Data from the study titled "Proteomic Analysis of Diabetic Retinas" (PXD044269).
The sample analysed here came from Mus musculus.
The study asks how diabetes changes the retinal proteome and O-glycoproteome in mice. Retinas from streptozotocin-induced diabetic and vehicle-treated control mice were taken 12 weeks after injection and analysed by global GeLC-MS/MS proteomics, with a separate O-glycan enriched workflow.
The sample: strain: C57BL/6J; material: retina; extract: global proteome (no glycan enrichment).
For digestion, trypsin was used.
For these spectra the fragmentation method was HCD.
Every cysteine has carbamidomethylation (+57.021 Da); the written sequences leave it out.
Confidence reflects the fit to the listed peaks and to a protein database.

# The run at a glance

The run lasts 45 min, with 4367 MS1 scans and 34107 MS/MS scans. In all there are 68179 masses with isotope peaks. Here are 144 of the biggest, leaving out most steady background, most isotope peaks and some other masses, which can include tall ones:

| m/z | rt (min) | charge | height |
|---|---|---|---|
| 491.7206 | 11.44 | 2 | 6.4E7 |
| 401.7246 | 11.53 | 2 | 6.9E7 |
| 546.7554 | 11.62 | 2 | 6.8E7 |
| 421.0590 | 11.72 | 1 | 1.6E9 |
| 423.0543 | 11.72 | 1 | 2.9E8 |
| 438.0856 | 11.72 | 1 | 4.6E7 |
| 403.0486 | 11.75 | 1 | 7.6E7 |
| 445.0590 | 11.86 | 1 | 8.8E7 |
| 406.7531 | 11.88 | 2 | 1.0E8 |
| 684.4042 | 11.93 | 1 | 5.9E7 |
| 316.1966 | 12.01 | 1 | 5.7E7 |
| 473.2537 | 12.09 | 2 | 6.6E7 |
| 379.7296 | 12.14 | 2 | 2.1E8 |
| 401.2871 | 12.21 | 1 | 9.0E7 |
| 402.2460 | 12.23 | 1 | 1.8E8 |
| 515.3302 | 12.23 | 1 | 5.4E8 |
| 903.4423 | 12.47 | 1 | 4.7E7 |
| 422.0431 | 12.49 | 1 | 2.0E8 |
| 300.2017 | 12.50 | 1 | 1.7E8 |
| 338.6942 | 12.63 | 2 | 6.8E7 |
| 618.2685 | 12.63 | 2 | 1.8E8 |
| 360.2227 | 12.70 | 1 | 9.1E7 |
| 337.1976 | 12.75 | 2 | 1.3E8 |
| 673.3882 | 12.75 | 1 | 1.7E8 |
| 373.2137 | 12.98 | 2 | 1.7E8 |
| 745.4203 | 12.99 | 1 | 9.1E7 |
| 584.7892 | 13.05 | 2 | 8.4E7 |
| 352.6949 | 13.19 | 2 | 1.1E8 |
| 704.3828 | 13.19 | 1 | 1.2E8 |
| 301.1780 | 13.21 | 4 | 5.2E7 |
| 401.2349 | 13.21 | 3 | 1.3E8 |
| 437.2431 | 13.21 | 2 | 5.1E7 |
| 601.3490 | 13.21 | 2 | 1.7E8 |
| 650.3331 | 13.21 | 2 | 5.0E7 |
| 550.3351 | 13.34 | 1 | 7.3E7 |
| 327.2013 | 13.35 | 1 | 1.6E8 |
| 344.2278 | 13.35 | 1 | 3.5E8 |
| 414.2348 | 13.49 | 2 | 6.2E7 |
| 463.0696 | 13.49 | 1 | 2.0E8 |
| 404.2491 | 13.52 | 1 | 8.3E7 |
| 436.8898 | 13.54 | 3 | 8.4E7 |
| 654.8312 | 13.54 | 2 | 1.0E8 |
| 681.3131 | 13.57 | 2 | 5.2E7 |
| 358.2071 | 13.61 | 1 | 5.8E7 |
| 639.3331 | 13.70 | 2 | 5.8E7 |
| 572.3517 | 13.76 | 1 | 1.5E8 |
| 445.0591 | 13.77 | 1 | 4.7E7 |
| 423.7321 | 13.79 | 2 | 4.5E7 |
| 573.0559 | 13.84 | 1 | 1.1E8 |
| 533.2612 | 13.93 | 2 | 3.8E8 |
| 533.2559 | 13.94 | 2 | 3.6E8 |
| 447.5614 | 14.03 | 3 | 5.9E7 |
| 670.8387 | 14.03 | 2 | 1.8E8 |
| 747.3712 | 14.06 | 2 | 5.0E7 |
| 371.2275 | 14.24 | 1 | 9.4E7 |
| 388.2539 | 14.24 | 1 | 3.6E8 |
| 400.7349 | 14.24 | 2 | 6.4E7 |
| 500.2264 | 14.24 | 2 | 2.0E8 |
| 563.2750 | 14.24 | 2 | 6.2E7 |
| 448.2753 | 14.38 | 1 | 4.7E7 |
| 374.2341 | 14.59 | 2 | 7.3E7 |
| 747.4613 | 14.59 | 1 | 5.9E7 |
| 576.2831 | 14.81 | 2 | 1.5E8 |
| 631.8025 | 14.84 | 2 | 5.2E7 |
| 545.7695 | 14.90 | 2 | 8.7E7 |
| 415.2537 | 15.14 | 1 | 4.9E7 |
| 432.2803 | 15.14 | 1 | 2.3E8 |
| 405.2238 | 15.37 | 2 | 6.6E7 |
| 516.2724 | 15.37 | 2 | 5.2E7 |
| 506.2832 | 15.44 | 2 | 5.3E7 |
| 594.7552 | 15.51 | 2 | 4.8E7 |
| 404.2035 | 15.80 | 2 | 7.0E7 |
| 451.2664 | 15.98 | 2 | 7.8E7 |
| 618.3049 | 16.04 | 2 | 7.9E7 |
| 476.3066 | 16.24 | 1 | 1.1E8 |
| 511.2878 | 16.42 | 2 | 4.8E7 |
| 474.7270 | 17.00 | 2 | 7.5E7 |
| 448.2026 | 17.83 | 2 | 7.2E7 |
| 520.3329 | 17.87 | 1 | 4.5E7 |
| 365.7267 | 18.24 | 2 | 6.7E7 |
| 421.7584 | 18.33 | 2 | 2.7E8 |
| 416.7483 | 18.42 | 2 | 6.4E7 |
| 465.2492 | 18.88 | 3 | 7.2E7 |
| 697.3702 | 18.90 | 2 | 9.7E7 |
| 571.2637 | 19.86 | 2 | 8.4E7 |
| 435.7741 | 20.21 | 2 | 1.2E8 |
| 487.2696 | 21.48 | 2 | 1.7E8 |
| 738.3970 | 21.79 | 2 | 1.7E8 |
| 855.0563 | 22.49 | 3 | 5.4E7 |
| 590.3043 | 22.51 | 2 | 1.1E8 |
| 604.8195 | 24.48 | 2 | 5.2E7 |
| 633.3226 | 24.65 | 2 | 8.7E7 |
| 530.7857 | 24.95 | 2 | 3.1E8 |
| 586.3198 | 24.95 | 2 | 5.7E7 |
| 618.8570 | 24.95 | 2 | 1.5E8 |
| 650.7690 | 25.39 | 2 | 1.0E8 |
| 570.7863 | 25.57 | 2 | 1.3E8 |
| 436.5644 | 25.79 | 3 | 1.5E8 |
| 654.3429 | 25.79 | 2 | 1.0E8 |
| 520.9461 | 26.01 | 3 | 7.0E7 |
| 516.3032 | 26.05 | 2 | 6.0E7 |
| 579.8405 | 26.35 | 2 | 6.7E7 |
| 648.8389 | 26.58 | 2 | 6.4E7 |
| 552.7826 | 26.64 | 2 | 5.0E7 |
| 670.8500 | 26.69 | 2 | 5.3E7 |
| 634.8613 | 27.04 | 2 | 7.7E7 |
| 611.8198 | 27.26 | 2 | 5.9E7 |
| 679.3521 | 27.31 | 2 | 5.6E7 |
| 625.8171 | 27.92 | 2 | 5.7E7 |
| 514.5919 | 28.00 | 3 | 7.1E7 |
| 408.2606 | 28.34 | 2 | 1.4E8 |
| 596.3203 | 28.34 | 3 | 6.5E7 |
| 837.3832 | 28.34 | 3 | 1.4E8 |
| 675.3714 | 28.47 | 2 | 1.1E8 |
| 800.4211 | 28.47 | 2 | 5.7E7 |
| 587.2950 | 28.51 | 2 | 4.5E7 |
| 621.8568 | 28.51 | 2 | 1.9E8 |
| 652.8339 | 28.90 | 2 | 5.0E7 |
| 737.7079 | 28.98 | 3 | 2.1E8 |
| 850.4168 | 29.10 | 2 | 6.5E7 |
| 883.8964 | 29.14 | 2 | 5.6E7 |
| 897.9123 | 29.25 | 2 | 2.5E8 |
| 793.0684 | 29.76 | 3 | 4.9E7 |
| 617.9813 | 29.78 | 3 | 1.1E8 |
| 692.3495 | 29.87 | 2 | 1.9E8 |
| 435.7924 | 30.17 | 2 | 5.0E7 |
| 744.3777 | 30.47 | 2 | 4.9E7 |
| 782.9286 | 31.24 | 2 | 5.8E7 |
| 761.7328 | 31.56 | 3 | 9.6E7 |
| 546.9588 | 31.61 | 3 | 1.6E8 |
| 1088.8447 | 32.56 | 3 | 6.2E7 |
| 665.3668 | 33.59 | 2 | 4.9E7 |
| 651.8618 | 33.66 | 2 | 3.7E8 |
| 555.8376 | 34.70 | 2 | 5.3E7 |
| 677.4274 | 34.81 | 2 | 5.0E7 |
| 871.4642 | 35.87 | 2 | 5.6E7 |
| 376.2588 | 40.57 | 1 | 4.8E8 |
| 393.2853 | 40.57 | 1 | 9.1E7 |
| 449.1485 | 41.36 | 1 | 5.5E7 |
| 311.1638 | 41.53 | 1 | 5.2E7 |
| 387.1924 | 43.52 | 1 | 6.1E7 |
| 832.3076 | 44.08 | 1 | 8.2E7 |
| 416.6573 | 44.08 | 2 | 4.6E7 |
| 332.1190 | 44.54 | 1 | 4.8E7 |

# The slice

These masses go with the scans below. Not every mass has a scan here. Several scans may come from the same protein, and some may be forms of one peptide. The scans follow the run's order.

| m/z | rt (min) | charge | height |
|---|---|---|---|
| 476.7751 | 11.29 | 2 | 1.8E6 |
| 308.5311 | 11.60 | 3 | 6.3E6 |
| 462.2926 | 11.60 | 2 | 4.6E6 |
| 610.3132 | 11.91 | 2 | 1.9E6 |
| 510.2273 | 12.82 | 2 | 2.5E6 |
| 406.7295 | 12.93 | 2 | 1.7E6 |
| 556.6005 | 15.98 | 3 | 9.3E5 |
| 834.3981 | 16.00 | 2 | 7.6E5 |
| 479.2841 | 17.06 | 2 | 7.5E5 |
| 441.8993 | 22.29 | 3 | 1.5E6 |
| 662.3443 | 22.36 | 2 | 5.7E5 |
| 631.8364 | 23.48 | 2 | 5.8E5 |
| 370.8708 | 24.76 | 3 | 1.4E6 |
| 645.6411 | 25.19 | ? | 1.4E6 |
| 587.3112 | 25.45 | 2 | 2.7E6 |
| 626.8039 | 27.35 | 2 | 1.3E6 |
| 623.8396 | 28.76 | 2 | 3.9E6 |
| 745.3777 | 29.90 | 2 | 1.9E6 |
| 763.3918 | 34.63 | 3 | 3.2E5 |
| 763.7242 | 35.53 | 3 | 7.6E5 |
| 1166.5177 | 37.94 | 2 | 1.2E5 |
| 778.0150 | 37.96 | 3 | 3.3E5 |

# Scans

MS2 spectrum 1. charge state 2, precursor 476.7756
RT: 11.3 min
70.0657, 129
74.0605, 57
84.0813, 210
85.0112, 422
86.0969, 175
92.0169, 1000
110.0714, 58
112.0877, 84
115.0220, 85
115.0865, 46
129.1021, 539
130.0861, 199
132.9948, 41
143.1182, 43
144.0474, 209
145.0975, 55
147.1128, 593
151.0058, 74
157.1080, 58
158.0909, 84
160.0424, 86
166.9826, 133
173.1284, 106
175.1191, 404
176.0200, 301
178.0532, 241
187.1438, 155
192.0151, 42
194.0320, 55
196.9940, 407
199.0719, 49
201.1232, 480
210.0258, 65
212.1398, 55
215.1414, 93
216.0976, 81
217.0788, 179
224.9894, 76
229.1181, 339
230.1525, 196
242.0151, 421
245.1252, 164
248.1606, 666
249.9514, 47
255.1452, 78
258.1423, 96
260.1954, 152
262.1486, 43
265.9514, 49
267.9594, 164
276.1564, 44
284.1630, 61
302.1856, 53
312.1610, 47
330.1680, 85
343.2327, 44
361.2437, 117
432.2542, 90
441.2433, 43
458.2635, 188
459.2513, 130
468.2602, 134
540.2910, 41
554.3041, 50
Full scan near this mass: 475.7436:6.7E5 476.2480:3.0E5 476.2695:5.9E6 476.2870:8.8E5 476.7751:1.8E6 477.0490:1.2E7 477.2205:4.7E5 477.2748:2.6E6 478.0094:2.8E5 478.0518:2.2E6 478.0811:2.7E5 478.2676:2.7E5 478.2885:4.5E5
Peak identities:
mz,ion
175.12,y1
554.30,y5
157.11,y1-H2O
158.09,y1-NH3
255.15,y2-NH3
468.26,prec-NH3^2+
70.07,P immonium
84.08,K-NH3 immonium
112.09,R-NH3 immonium
Hits:
- RKNPANPR (0.90)
Source protein: Solute carrier family 12 member 5 (Slc12a5, Q91V14)

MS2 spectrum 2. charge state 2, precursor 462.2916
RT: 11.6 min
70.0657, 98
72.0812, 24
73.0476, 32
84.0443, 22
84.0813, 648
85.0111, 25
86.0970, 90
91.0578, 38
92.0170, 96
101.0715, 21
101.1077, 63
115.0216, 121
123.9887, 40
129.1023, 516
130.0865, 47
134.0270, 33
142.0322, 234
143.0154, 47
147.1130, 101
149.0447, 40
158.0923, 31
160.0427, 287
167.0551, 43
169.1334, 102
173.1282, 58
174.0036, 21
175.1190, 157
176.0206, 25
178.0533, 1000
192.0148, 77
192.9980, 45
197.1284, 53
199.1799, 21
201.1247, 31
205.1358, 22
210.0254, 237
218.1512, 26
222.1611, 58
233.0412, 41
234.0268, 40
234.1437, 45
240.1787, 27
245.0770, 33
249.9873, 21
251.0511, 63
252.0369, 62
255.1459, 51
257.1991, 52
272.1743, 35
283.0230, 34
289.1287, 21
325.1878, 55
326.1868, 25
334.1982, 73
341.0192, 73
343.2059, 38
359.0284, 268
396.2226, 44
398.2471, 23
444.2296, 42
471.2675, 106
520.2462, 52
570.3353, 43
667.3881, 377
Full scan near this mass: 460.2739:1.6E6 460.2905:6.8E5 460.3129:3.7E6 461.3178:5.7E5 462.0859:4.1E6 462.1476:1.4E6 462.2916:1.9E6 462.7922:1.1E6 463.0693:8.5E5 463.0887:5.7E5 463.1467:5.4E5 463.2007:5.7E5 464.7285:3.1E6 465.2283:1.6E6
Peak identities:
mz,ion
175.12,y1
272.17,y2
343.21,y3
471.27,y4
570.34,y5
667.39,y6
334.20,y6^2+
398.25,y7^2+
257.20,b2
158.09,y1-NH3
255.15,y2-NH3
101.11,a1
70.07,P immonium
72.08,V immonium
84.04,Q-NH3 immonium
84.08,K-NH3 immonium
101.07,Q immonium
Hits:
- KKPVQAPR (0.99)
Source protein: Solute carrier family 12 member 5 (Slc12a5, Q91V14)

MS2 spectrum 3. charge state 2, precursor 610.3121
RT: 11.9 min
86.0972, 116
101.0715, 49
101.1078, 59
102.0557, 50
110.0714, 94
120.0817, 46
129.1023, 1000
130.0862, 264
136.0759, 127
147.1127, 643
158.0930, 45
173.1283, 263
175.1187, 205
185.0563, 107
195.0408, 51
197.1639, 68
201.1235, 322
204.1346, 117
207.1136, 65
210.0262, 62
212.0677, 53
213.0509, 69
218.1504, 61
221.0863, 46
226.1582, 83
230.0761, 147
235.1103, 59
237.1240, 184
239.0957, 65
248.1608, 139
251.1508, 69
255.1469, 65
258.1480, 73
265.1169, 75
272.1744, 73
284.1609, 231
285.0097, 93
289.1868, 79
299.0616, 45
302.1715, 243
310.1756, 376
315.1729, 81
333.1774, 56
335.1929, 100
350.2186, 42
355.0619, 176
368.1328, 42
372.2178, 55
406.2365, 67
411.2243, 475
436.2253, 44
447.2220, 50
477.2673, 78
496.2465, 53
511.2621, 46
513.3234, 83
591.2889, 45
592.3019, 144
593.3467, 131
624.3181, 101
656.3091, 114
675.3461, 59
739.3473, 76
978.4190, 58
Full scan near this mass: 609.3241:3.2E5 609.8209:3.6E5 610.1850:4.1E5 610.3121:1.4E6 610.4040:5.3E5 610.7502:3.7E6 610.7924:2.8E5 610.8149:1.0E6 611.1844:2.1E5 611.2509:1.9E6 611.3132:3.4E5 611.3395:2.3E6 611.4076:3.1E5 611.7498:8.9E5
Peak identities:
mz,ion
147.11,y1
248.16,y2
335.19,y3
477.27,y5
129.10,y1-H2O
130.09,y1-NH3
101.11,a1
86.10,L/I immonium
102.06,E immonium
Hits:
- KLEENEAASTK (0.99)
Source protein: SUMO-activating enzyme subunit 2 (Uba2, Q9Z1F9)

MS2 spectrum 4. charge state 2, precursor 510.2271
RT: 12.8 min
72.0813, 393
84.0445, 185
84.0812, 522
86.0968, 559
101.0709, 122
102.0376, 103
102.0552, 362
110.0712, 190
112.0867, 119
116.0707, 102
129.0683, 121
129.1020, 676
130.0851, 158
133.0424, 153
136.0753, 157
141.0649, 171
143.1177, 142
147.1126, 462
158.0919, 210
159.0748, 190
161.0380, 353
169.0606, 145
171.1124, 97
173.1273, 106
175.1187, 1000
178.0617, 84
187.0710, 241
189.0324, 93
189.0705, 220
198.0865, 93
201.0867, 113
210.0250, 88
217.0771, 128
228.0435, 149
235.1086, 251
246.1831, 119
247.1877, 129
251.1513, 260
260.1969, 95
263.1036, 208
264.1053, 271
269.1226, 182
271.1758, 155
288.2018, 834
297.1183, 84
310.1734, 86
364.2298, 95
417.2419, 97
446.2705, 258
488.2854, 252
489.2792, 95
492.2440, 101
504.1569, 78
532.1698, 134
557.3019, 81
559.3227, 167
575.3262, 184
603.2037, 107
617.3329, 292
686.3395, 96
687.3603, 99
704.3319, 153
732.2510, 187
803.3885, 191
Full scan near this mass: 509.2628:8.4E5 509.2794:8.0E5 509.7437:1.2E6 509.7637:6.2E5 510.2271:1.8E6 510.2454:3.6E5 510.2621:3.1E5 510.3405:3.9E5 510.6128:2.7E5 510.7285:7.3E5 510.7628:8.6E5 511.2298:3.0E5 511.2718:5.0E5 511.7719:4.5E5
Peak identities:
mz,ion
175.12,y1
288.20,y2
417.24,y3
488.29,y4
617.33,y5
803.39,y7
532.17,b5
603.20,b6
732.25,b7
158.09,y1-NH3
271.18,y2-NH3
189.07,a2
84.04,E-H2O immonium
86.10,L/I immonium
102.06,E immonium
112.09,R-NH3 immonium
Hits:
- M[Oxidation]S[Dehydrated]GEEAEIR (0.85)
Source protein: ATP-dependent RNA helicase A (Dhx9, O70133)

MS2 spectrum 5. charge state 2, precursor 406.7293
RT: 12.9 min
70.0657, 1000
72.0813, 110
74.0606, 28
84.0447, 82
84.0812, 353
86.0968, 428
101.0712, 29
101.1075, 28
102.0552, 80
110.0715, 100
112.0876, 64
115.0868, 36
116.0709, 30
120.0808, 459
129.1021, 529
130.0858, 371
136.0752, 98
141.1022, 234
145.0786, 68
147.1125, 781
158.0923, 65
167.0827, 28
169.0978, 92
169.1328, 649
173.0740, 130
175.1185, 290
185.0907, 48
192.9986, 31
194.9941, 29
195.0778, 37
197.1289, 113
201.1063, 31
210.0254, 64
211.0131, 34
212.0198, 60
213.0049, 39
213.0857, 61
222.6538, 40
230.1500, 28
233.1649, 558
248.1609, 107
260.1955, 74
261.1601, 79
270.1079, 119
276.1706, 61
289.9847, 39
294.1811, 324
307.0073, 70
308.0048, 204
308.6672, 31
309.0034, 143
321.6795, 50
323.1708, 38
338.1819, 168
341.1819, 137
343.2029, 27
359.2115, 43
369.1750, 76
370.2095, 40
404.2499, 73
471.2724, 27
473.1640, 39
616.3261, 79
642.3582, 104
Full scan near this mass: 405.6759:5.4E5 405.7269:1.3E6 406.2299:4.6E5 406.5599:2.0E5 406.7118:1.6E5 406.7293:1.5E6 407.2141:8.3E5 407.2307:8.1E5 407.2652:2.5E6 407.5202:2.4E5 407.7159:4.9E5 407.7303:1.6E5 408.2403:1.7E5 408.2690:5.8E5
Peak identities:
mz,ion
147.11,y1
248.16,y2
404.25,y4
616.33,y6
308.67,y6^2+
197.13,b2
294.18,b3
129.10,y1-H2O
130.09,y1-NH3
230.15,y2-H2O
276.17,b3-H2O
169.13,a2
270.11,int(PDG)
369.18,int(VPDG)
70.07,P immonium
72.08,V immonium
74.06,T immonium
84.08,K-NH3 immonium
101.11,K immonium
Hits:
- PVPDGVTK (0.95)
Source protein: ATP-dependent RNA helicase A (Dhx9, O70133)

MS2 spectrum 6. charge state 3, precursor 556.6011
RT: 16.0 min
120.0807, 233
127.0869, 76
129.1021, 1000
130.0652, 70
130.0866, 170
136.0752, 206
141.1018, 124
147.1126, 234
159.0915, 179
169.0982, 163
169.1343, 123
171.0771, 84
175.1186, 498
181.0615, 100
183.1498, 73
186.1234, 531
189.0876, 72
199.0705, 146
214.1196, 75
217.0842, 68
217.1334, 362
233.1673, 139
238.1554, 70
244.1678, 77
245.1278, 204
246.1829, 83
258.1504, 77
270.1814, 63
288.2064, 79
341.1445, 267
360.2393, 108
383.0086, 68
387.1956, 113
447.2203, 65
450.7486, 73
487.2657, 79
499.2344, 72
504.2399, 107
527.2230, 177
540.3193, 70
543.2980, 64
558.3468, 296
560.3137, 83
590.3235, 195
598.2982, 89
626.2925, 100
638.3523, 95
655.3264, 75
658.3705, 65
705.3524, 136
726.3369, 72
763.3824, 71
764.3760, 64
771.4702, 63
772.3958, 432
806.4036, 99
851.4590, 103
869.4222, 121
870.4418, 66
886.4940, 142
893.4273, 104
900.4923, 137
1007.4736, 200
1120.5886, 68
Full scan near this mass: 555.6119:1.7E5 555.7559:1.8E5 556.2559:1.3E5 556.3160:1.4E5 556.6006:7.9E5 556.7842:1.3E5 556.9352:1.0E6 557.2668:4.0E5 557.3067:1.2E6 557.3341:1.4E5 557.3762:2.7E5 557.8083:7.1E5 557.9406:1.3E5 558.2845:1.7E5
Peak identities:
mz,ion
175.12,y1
360.24,y3
590.32,y5
705.35,y6
806.40,y7
893.43,y8
447.22,y8^2+
1007.47,y9
504.24,y9^2+
217.08,b2
199.07,b2-H2O
189.09,a2
120.08,F immonium
Hits:
- ESSPFINSTDTEKGR (0.99)
Source protein: Solute carrier family 12 member 5 (Slc12a5, Q91V14)

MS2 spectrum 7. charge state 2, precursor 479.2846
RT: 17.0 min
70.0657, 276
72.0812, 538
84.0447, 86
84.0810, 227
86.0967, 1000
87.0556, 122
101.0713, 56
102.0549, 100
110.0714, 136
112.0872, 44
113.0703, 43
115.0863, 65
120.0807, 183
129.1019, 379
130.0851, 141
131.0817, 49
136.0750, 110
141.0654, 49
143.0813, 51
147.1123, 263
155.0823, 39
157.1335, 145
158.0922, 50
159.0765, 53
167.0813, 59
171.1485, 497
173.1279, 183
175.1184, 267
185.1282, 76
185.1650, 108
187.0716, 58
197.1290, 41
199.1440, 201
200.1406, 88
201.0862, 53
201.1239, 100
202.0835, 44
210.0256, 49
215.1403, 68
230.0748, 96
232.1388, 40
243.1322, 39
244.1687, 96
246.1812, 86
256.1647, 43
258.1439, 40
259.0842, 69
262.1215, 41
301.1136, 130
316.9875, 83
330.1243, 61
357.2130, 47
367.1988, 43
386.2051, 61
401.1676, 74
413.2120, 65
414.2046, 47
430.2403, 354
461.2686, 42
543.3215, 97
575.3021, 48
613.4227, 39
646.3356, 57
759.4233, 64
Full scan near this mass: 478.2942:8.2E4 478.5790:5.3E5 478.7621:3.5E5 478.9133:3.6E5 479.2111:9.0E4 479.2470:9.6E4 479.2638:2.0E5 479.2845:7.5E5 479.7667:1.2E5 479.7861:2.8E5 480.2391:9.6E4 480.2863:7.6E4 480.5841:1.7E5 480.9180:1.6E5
Peak identities:
mz,ion
147.11,y1
246.18,y2
575.30,y5
646.34,y6
759.42,y7
199.14,b2
129.10,y1-H2O
130.09,y1-NH3
357.21,y3-H2O
171.15,a2
256.16,int(LAA)
401.17,int(AAEE)
72.08,V immonium
84.04,E-H2O immonium
84.08,K-NH3 immonium
86.10,L/I immonium
102.05,E immonium
Hits:
- VVLAAEEVK (0.99)
Source protein: Transport and Golgi organization protein 1 homolog (Mia3, Q8BI84)

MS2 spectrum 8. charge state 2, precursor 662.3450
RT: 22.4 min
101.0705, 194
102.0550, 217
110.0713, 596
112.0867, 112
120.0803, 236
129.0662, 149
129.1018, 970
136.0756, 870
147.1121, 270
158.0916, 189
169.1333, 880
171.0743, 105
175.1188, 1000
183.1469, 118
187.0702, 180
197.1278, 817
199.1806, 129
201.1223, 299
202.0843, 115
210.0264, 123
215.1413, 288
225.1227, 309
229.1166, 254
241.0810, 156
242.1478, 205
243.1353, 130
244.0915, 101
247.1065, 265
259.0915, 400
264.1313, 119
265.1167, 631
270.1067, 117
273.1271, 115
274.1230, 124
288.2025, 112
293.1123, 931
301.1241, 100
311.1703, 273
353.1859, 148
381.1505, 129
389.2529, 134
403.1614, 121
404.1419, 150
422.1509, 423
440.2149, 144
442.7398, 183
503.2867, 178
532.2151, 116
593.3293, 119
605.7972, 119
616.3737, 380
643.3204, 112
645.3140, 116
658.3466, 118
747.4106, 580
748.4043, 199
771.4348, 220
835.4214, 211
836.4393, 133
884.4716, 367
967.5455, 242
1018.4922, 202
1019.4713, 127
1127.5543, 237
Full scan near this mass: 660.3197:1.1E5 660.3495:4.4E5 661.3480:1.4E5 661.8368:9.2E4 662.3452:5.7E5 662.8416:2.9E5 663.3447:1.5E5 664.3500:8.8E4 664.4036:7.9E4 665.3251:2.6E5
Peak identities:
mz,ion
175.12,y1
288.20,y2
389.25,y3
503.29,y4
616.37,y5
747.41,y6
884.47,y7
442.74,y7^2+
1127.55,y9
197.13,b2
311.17,b3
440.21,b4
158.09,y1-NH3
1019.47,b9-NH3
169.13,a2
381.15,int(NEH)
102.06,E immonium
110.07,H immonium
112.09,R-NH3 immonium
Hits:
- PVNEHMLNTIR (0.99)
Source protein: ATP-dependent RNA helicase A (Dhx9, O70133)

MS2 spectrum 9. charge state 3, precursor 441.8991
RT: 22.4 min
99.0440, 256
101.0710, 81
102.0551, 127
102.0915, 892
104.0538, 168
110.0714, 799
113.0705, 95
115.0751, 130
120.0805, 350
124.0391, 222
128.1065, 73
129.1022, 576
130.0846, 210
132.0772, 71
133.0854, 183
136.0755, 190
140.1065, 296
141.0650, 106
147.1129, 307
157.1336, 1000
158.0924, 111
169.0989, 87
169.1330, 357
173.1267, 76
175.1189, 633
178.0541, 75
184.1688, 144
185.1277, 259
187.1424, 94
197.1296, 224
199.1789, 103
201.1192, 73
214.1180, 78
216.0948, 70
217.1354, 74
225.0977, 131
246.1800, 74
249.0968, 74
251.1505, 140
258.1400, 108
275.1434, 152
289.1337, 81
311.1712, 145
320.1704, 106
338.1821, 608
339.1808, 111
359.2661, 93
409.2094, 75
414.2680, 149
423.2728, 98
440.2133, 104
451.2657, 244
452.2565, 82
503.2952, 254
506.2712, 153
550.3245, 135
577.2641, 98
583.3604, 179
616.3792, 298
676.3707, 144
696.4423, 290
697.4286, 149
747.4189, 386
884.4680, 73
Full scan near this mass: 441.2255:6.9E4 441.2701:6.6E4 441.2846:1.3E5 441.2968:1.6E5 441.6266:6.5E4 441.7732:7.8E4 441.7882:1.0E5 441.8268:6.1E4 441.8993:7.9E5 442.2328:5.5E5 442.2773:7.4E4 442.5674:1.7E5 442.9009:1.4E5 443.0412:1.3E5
Same neutral mass as scan 8, at another charge and at about the same time. Recurring here: that scan's b2, b3, b4, y1, y4, y5, y6 and y7.
Peak identities:
mz,ion
175.12,y1
503.30,y4
616.38,y5
747.42,y6
884.47,y7
197.13,b2
311.17,b3
440.21,b4
577.26,b5
158.09,y1-NH3
169.13,a2
102.06,E immonium
104.05,M immonium
110.07,H immonium
Hits:
- PVNEHMLNTIR (0.99)
Source protein: ATP-dependent RNA helicase A (Dhx9, O70133)

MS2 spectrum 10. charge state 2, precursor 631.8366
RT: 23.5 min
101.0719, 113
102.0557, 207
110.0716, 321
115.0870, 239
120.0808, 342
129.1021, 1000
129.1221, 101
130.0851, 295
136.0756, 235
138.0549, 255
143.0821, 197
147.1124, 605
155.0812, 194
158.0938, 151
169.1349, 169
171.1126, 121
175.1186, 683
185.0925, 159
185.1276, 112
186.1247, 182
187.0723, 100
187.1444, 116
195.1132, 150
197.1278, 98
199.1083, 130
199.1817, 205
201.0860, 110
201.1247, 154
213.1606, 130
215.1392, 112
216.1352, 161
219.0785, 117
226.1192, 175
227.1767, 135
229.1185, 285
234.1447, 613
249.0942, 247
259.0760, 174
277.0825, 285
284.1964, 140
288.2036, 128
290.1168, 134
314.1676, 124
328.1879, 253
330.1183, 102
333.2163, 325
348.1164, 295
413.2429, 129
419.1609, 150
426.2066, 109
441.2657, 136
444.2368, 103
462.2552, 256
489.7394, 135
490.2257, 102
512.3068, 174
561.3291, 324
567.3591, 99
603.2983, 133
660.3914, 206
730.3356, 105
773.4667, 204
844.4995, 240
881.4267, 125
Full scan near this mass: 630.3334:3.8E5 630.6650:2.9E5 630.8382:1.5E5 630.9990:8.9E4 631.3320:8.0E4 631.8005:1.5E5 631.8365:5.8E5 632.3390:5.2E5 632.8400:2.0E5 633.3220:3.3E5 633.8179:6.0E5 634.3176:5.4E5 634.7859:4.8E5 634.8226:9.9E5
Peak identities:
mz,ion
147.11,y1
234.14,y2
333.22,y3
462.26,y4
561.33,y5
660.39,y6
773.47,y7
844.50,y8
143.08,b2
290.12,b3
419.16,b4
129.10,y1-H2O
130.09,y1-NH3
216.14,y2-H2O
444.24,y4-H2O
226.12,b3-CH4SO
115.09,a2
284.20,int(ALV)
328.19,int(VVE)
102.06,E immonium
Hits:
- AAM[Oxidation]EALVVEVSK (0.99)
Source protein: ATP-dependent RNA helicase A (Dhx9, O70133)

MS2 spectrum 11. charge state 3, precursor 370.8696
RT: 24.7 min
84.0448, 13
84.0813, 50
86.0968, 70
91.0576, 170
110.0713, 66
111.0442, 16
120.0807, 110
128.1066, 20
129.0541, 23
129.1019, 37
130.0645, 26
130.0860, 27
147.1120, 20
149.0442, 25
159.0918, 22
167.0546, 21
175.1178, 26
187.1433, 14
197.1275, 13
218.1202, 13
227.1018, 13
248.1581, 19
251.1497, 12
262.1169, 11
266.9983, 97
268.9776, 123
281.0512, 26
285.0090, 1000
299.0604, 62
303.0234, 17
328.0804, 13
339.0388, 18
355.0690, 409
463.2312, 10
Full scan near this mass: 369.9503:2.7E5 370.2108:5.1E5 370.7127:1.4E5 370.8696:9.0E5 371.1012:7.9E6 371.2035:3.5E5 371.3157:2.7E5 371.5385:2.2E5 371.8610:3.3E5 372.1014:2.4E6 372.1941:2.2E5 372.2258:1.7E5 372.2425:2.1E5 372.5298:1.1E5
Peak identities:
mz,ion
147.11,y1
248.16,y2
227.10,b2
463.23,b4
129.10,y1-H2O
130.09,y1-NH3
84.04,E-H2O immonium
84.08,K-NH3 immonium
86.10,L/I immonium
110.07,H immonium
159.09,W immonium
Hits:
- PEVHLTWTK (0.60)
Source protein: Solute carrier family 12 member 5 (Slc12a5, Q91V14), if the peptide is right

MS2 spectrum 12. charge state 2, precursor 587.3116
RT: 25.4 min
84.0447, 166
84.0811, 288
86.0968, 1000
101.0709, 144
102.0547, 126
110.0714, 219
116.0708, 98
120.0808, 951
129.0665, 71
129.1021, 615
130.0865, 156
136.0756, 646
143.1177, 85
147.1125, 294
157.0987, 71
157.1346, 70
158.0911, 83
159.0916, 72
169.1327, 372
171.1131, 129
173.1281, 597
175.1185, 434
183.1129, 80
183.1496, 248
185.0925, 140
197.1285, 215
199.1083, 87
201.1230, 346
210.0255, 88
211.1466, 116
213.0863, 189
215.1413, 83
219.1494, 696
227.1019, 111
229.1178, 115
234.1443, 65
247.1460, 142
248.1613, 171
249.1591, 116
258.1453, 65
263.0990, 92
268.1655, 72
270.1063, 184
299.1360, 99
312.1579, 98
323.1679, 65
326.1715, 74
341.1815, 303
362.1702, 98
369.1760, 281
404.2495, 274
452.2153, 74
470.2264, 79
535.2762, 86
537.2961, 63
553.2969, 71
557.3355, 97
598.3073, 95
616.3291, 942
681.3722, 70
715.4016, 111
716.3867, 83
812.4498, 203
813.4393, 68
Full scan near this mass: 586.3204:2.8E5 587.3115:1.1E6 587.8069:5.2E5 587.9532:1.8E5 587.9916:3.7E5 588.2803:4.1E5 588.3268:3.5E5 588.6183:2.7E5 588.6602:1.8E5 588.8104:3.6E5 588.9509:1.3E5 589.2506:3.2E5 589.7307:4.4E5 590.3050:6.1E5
Compared with scan 5, the neutral mass is about 361.16 Da heavier. Shared peaks include scan 5's y1, y2, y4 and y6.
Peak identities:
mz,ion
147.11,y1
248.16,y2
404.25,y4
616.33,y6
715.40,y7
812.45,y8
247.15,b2
362.17,b3
129.10,y1-H2O
130.09,y1-NH3
219.15,a2
258.15,int(GVT)
270.11,int(PDG)
369.18,int(VPDG)
470.23,int(PDGVT)
84.08,K-NH3 immonium
120.08,F immonium
Hits:
- VFDPVPDGVTK (0.99)
Source protein: ATP-dependent RNA helicase A (Dhx9, O70133)

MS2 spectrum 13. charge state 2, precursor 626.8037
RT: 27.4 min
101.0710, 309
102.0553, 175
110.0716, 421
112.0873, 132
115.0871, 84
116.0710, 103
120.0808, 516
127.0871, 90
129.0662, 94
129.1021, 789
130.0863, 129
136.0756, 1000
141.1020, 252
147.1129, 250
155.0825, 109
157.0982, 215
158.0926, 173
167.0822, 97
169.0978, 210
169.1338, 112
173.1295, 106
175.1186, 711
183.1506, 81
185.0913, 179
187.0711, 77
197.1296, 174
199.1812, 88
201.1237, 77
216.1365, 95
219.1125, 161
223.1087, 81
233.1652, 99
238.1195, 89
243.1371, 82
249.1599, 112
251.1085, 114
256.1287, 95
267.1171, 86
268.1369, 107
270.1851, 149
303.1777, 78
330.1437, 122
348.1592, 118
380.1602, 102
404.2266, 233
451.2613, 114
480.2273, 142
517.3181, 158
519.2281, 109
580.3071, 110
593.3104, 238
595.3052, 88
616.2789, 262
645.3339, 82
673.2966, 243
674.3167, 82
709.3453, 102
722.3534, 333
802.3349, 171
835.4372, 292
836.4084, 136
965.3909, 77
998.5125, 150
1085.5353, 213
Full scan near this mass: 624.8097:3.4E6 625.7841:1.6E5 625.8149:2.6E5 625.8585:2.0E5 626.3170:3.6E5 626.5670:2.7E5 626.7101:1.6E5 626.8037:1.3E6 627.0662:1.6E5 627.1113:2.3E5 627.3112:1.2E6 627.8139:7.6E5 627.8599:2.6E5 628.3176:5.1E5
Peak identities:
mz,ion
175.12,y1
451.26,y3
580.31,y4
709.35,y5
268.14,b2
673.30,b5
802.33,b6
965.39,b7
158.09,y1-NH3
251.11,b2-NH3
380.16,b3-NH3
101.07,Q immonium
102.06,E immonium
112.09,R-NH3 immonium
120.08,F immonium
136.08,Y immonium
Hits:
- [Gln->pyro-Glu]-QREFEEYIR (0.99)
Source protein: Transcription elongation regulator 1 (Tcerg1, Q8CGF7)

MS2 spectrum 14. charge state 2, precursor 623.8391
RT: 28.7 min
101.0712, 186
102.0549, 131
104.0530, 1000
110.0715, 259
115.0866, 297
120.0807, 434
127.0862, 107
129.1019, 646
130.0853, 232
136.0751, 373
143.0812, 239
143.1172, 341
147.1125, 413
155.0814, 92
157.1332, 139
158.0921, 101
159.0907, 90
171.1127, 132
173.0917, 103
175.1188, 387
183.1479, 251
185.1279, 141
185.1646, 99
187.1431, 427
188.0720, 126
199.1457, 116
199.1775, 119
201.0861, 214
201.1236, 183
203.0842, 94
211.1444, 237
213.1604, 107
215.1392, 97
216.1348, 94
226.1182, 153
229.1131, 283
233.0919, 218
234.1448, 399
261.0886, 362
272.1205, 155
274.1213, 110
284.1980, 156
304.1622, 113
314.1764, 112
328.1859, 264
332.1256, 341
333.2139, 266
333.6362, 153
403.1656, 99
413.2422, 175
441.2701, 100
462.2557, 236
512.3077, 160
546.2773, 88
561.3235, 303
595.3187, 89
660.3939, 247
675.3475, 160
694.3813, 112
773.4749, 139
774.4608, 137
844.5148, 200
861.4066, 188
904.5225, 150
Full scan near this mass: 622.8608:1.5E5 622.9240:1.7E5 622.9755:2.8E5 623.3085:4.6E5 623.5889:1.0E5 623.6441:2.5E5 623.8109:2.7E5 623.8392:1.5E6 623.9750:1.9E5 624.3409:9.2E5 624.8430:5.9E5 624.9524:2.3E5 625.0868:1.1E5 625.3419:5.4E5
Compared with scan 10, this peptide measures about 15.99 Da lighter. The peaks in common include that scan's y1, y2, y3, y4, y5, y6, y7 and y8. Moved by the same mass: that scan's b3 to 274.12, b4 to 403.17.
Peak identities:
mz,ion
147.11,y1
234.14,y2
333.21,y3
462.26,y4
561.32,y5
660.39,y6
773.47,y7
844.51,y8
143.08,b2
274.12,b3
403.17,b4
129.10,y1-H2O
130.09,y1-NH3
216.13,y2-H2O
115.09,a2
284.20,int(ALV)
328.19,int(VVE)
332.13,int(AME)
413.24,int(EALV)
441.27,int(LVVE)
102.05,E immonium
104.05,M immonium
Hits:
- AAMEALVVEVSK (0.99)
Source protein: ATP-dependent RNA helicase A (Dhx9, O70133)

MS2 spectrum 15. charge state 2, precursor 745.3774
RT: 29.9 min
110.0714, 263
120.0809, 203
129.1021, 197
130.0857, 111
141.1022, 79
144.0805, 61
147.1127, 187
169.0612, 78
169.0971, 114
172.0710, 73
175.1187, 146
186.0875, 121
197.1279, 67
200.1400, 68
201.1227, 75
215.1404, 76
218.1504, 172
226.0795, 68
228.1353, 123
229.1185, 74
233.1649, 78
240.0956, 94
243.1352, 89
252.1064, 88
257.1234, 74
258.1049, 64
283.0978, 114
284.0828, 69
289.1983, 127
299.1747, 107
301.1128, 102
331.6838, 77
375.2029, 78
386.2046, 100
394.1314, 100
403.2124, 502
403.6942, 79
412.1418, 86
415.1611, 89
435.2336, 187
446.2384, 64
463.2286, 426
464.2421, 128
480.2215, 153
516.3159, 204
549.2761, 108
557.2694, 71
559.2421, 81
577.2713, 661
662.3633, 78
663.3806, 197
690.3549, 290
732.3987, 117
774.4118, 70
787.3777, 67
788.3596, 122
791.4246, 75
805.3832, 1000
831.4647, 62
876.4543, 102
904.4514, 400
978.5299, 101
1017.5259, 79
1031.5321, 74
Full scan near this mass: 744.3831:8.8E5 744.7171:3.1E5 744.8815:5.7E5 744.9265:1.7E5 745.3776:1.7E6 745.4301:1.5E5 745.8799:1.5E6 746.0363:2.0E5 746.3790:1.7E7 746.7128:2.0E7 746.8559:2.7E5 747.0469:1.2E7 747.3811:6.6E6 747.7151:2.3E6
Peak identities:
mz,ion
175.12,y1
732.40,y7
831.46,y8
978.53,y9
120.08,F immonium
Hits:
- PPAMDFVTSAANLR (0.65)
Source protein: SUMO-activating enzyme subunit 2 (Uba2, Q9Z1F9), if the peptide is right

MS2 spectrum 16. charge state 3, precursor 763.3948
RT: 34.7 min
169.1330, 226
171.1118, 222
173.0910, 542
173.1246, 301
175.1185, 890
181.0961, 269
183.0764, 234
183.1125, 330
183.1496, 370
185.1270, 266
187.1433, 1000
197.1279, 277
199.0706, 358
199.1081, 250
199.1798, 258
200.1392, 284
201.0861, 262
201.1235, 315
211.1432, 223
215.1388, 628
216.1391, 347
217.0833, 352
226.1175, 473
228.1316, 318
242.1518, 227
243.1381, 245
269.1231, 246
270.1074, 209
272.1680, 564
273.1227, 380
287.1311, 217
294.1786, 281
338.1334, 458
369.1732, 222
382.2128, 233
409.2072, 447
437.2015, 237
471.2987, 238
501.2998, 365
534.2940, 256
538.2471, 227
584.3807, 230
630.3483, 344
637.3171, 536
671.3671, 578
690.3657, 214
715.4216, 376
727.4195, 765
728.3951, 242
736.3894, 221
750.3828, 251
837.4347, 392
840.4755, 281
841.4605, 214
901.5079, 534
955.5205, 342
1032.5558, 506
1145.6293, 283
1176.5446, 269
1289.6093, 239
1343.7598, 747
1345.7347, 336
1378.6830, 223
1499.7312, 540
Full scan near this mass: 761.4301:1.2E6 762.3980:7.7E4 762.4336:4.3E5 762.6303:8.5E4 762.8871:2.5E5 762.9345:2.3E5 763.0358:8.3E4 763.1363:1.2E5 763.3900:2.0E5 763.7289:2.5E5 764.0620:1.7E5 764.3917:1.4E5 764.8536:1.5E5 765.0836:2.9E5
Peak identities:
mz,ion
175.12,y1
272.17,y2
471.30,y4
584.38,y5
715.42,y6
901.51,y8
1032.56,y9
1145.63,y10
1343.76,y12
201.09,b2
183.08,b2-H2O
270.11,b3-H2O
173.09,a2
269.12,int(QSA-H2O)
287.13,int(QSA)
Hits:
- EASEEQSALPTLMSVMLAKPR (0.90)
Source protein: Serine/threonine-protein kinase tousled-like 2 (Tlk2, O55047)

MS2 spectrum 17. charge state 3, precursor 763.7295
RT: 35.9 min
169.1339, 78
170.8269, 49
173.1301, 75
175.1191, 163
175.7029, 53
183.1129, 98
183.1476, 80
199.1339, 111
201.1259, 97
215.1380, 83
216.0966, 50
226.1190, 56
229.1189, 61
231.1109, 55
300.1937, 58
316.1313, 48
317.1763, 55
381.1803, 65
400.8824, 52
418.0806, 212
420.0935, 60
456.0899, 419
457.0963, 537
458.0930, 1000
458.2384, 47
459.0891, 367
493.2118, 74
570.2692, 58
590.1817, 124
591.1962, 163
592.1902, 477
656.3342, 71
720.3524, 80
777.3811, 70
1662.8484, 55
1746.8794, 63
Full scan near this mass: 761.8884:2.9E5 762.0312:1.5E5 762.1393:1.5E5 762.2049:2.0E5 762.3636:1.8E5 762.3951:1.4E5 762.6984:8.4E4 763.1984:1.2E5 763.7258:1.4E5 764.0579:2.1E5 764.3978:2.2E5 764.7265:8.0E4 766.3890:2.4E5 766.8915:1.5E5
Peak identities: no assignments
Hits: unknown

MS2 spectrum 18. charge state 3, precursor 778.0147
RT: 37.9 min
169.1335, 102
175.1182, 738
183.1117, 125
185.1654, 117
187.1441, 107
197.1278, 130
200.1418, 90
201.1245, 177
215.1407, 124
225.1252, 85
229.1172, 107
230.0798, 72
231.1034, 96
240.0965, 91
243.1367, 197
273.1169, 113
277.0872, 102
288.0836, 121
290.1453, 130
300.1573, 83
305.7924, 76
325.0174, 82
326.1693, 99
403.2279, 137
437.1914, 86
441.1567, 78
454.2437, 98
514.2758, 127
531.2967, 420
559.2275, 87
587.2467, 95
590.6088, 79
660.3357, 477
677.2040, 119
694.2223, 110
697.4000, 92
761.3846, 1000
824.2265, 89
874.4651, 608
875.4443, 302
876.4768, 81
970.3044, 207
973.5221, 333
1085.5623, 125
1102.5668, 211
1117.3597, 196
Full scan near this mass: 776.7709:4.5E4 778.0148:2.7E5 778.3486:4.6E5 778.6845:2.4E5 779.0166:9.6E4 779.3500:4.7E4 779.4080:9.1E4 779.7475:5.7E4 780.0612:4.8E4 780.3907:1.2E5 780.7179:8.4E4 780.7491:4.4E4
Peak identities:
mz,ion
175.12,y1
290.15,y2
403.23,y3
531.30,y4
660.34,y5
761.38,y6
874.47,y7
973.52,y8
1102.57,y9
288.08,b3
694.22,b6
970.30,b8
1117.36,b9
273.12,y2-NH3
1085.56,y9-NH3
677.20,b6-NH3
824.23,b7-NH3
201.12,int(EV-CO)
229.12,int(EV)
Hits:
- N[Deamidated]GDENYM[Oxidation]EFLEVLTEQLDR (0.95)
Source protein: Solute carrier family 12 member 5 (Slc12a5, Q91V14)

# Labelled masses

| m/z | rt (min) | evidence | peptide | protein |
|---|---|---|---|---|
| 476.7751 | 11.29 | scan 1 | RKNPANPR | Slc12a5 |
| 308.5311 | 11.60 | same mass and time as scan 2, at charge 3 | KKPVQAPR | Slc12a5 |
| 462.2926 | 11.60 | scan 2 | KKPVQAPR | Slc12a5 |
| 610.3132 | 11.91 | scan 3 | KLEENEAASTK | Uba2 |
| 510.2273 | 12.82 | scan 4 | M[Oxidation]S[Dehydrated]GEEAEIR | Dhx9 |
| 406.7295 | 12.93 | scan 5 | PVPDGVTK | Dhx9 |
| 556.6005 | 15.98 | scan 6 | ESSPFINSTDTEKGR | Slc12a5 |
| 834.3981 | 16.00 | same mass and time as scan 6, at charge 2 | ESSPFINSTDTEKGR | Slc12a5 |
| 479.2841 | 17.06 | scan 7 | VVLAAEEVK | Mia3 |
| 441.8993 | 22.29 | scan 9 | PVNEHMLNTIR | Dhx9 |
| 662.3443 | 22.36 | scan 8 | PVNEHMLNTIR | Dhx9 |
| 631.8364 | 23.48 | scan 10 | AAM[Oxidation]EALVVEVSK | Dhx9 |
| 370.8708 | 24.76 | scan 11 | PEVHLTWTK (uncertain) | Slc12a5, if the peptide is right |
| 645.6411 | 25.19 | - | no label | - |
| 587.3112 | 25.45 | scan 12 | VFDPVPDGVTK | Dhx9 |
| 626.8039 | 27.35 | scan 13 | [Gln->pyro-Glu]-QREFEEYIR | Tcerg1 |
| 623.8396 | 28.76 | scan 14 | AAMEALVVEVSK | Dhx9 |
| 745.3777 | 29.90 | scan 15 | PPAMDFVTSAANLR (uncertain) | Uba2, if the peptide is right |
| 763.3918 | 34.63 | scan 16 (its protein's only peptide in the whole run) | EASEEQSALPTLMSVMLAKPR | Tlk2 (rests on one peptide) |
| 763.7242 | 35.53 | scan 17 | no label | - |
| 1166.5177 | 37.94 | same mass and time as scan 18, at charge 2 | N[Deamidated]GDENYM[Oxidation]EFLEVLTEQLDR | Slc12a5 |
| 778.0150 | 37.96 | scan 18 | N[Deamidated]GDENYM[Oxidation]EFLEVLTEQLDR | Slc12a5 |

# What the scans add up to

- Scans 1, 2, 6 and 18: 4 peptides of Solute carrier family 12 member 5 (Slc12a5, Q91V14). These scans cover residues 47-61, 112-119, 966-973 and 1104-1122 of its 1138 residues. Scan 11 may belong here too.
- Scans 4, 5, 8, 9, 10, 12 and 14: 5 peptides of ATP-dependent RNA helicase A (Dhx9, O70133). These scans cover residues 700-710, 932-940, 1106-1117 and 1127-1137 of its 1380 residues.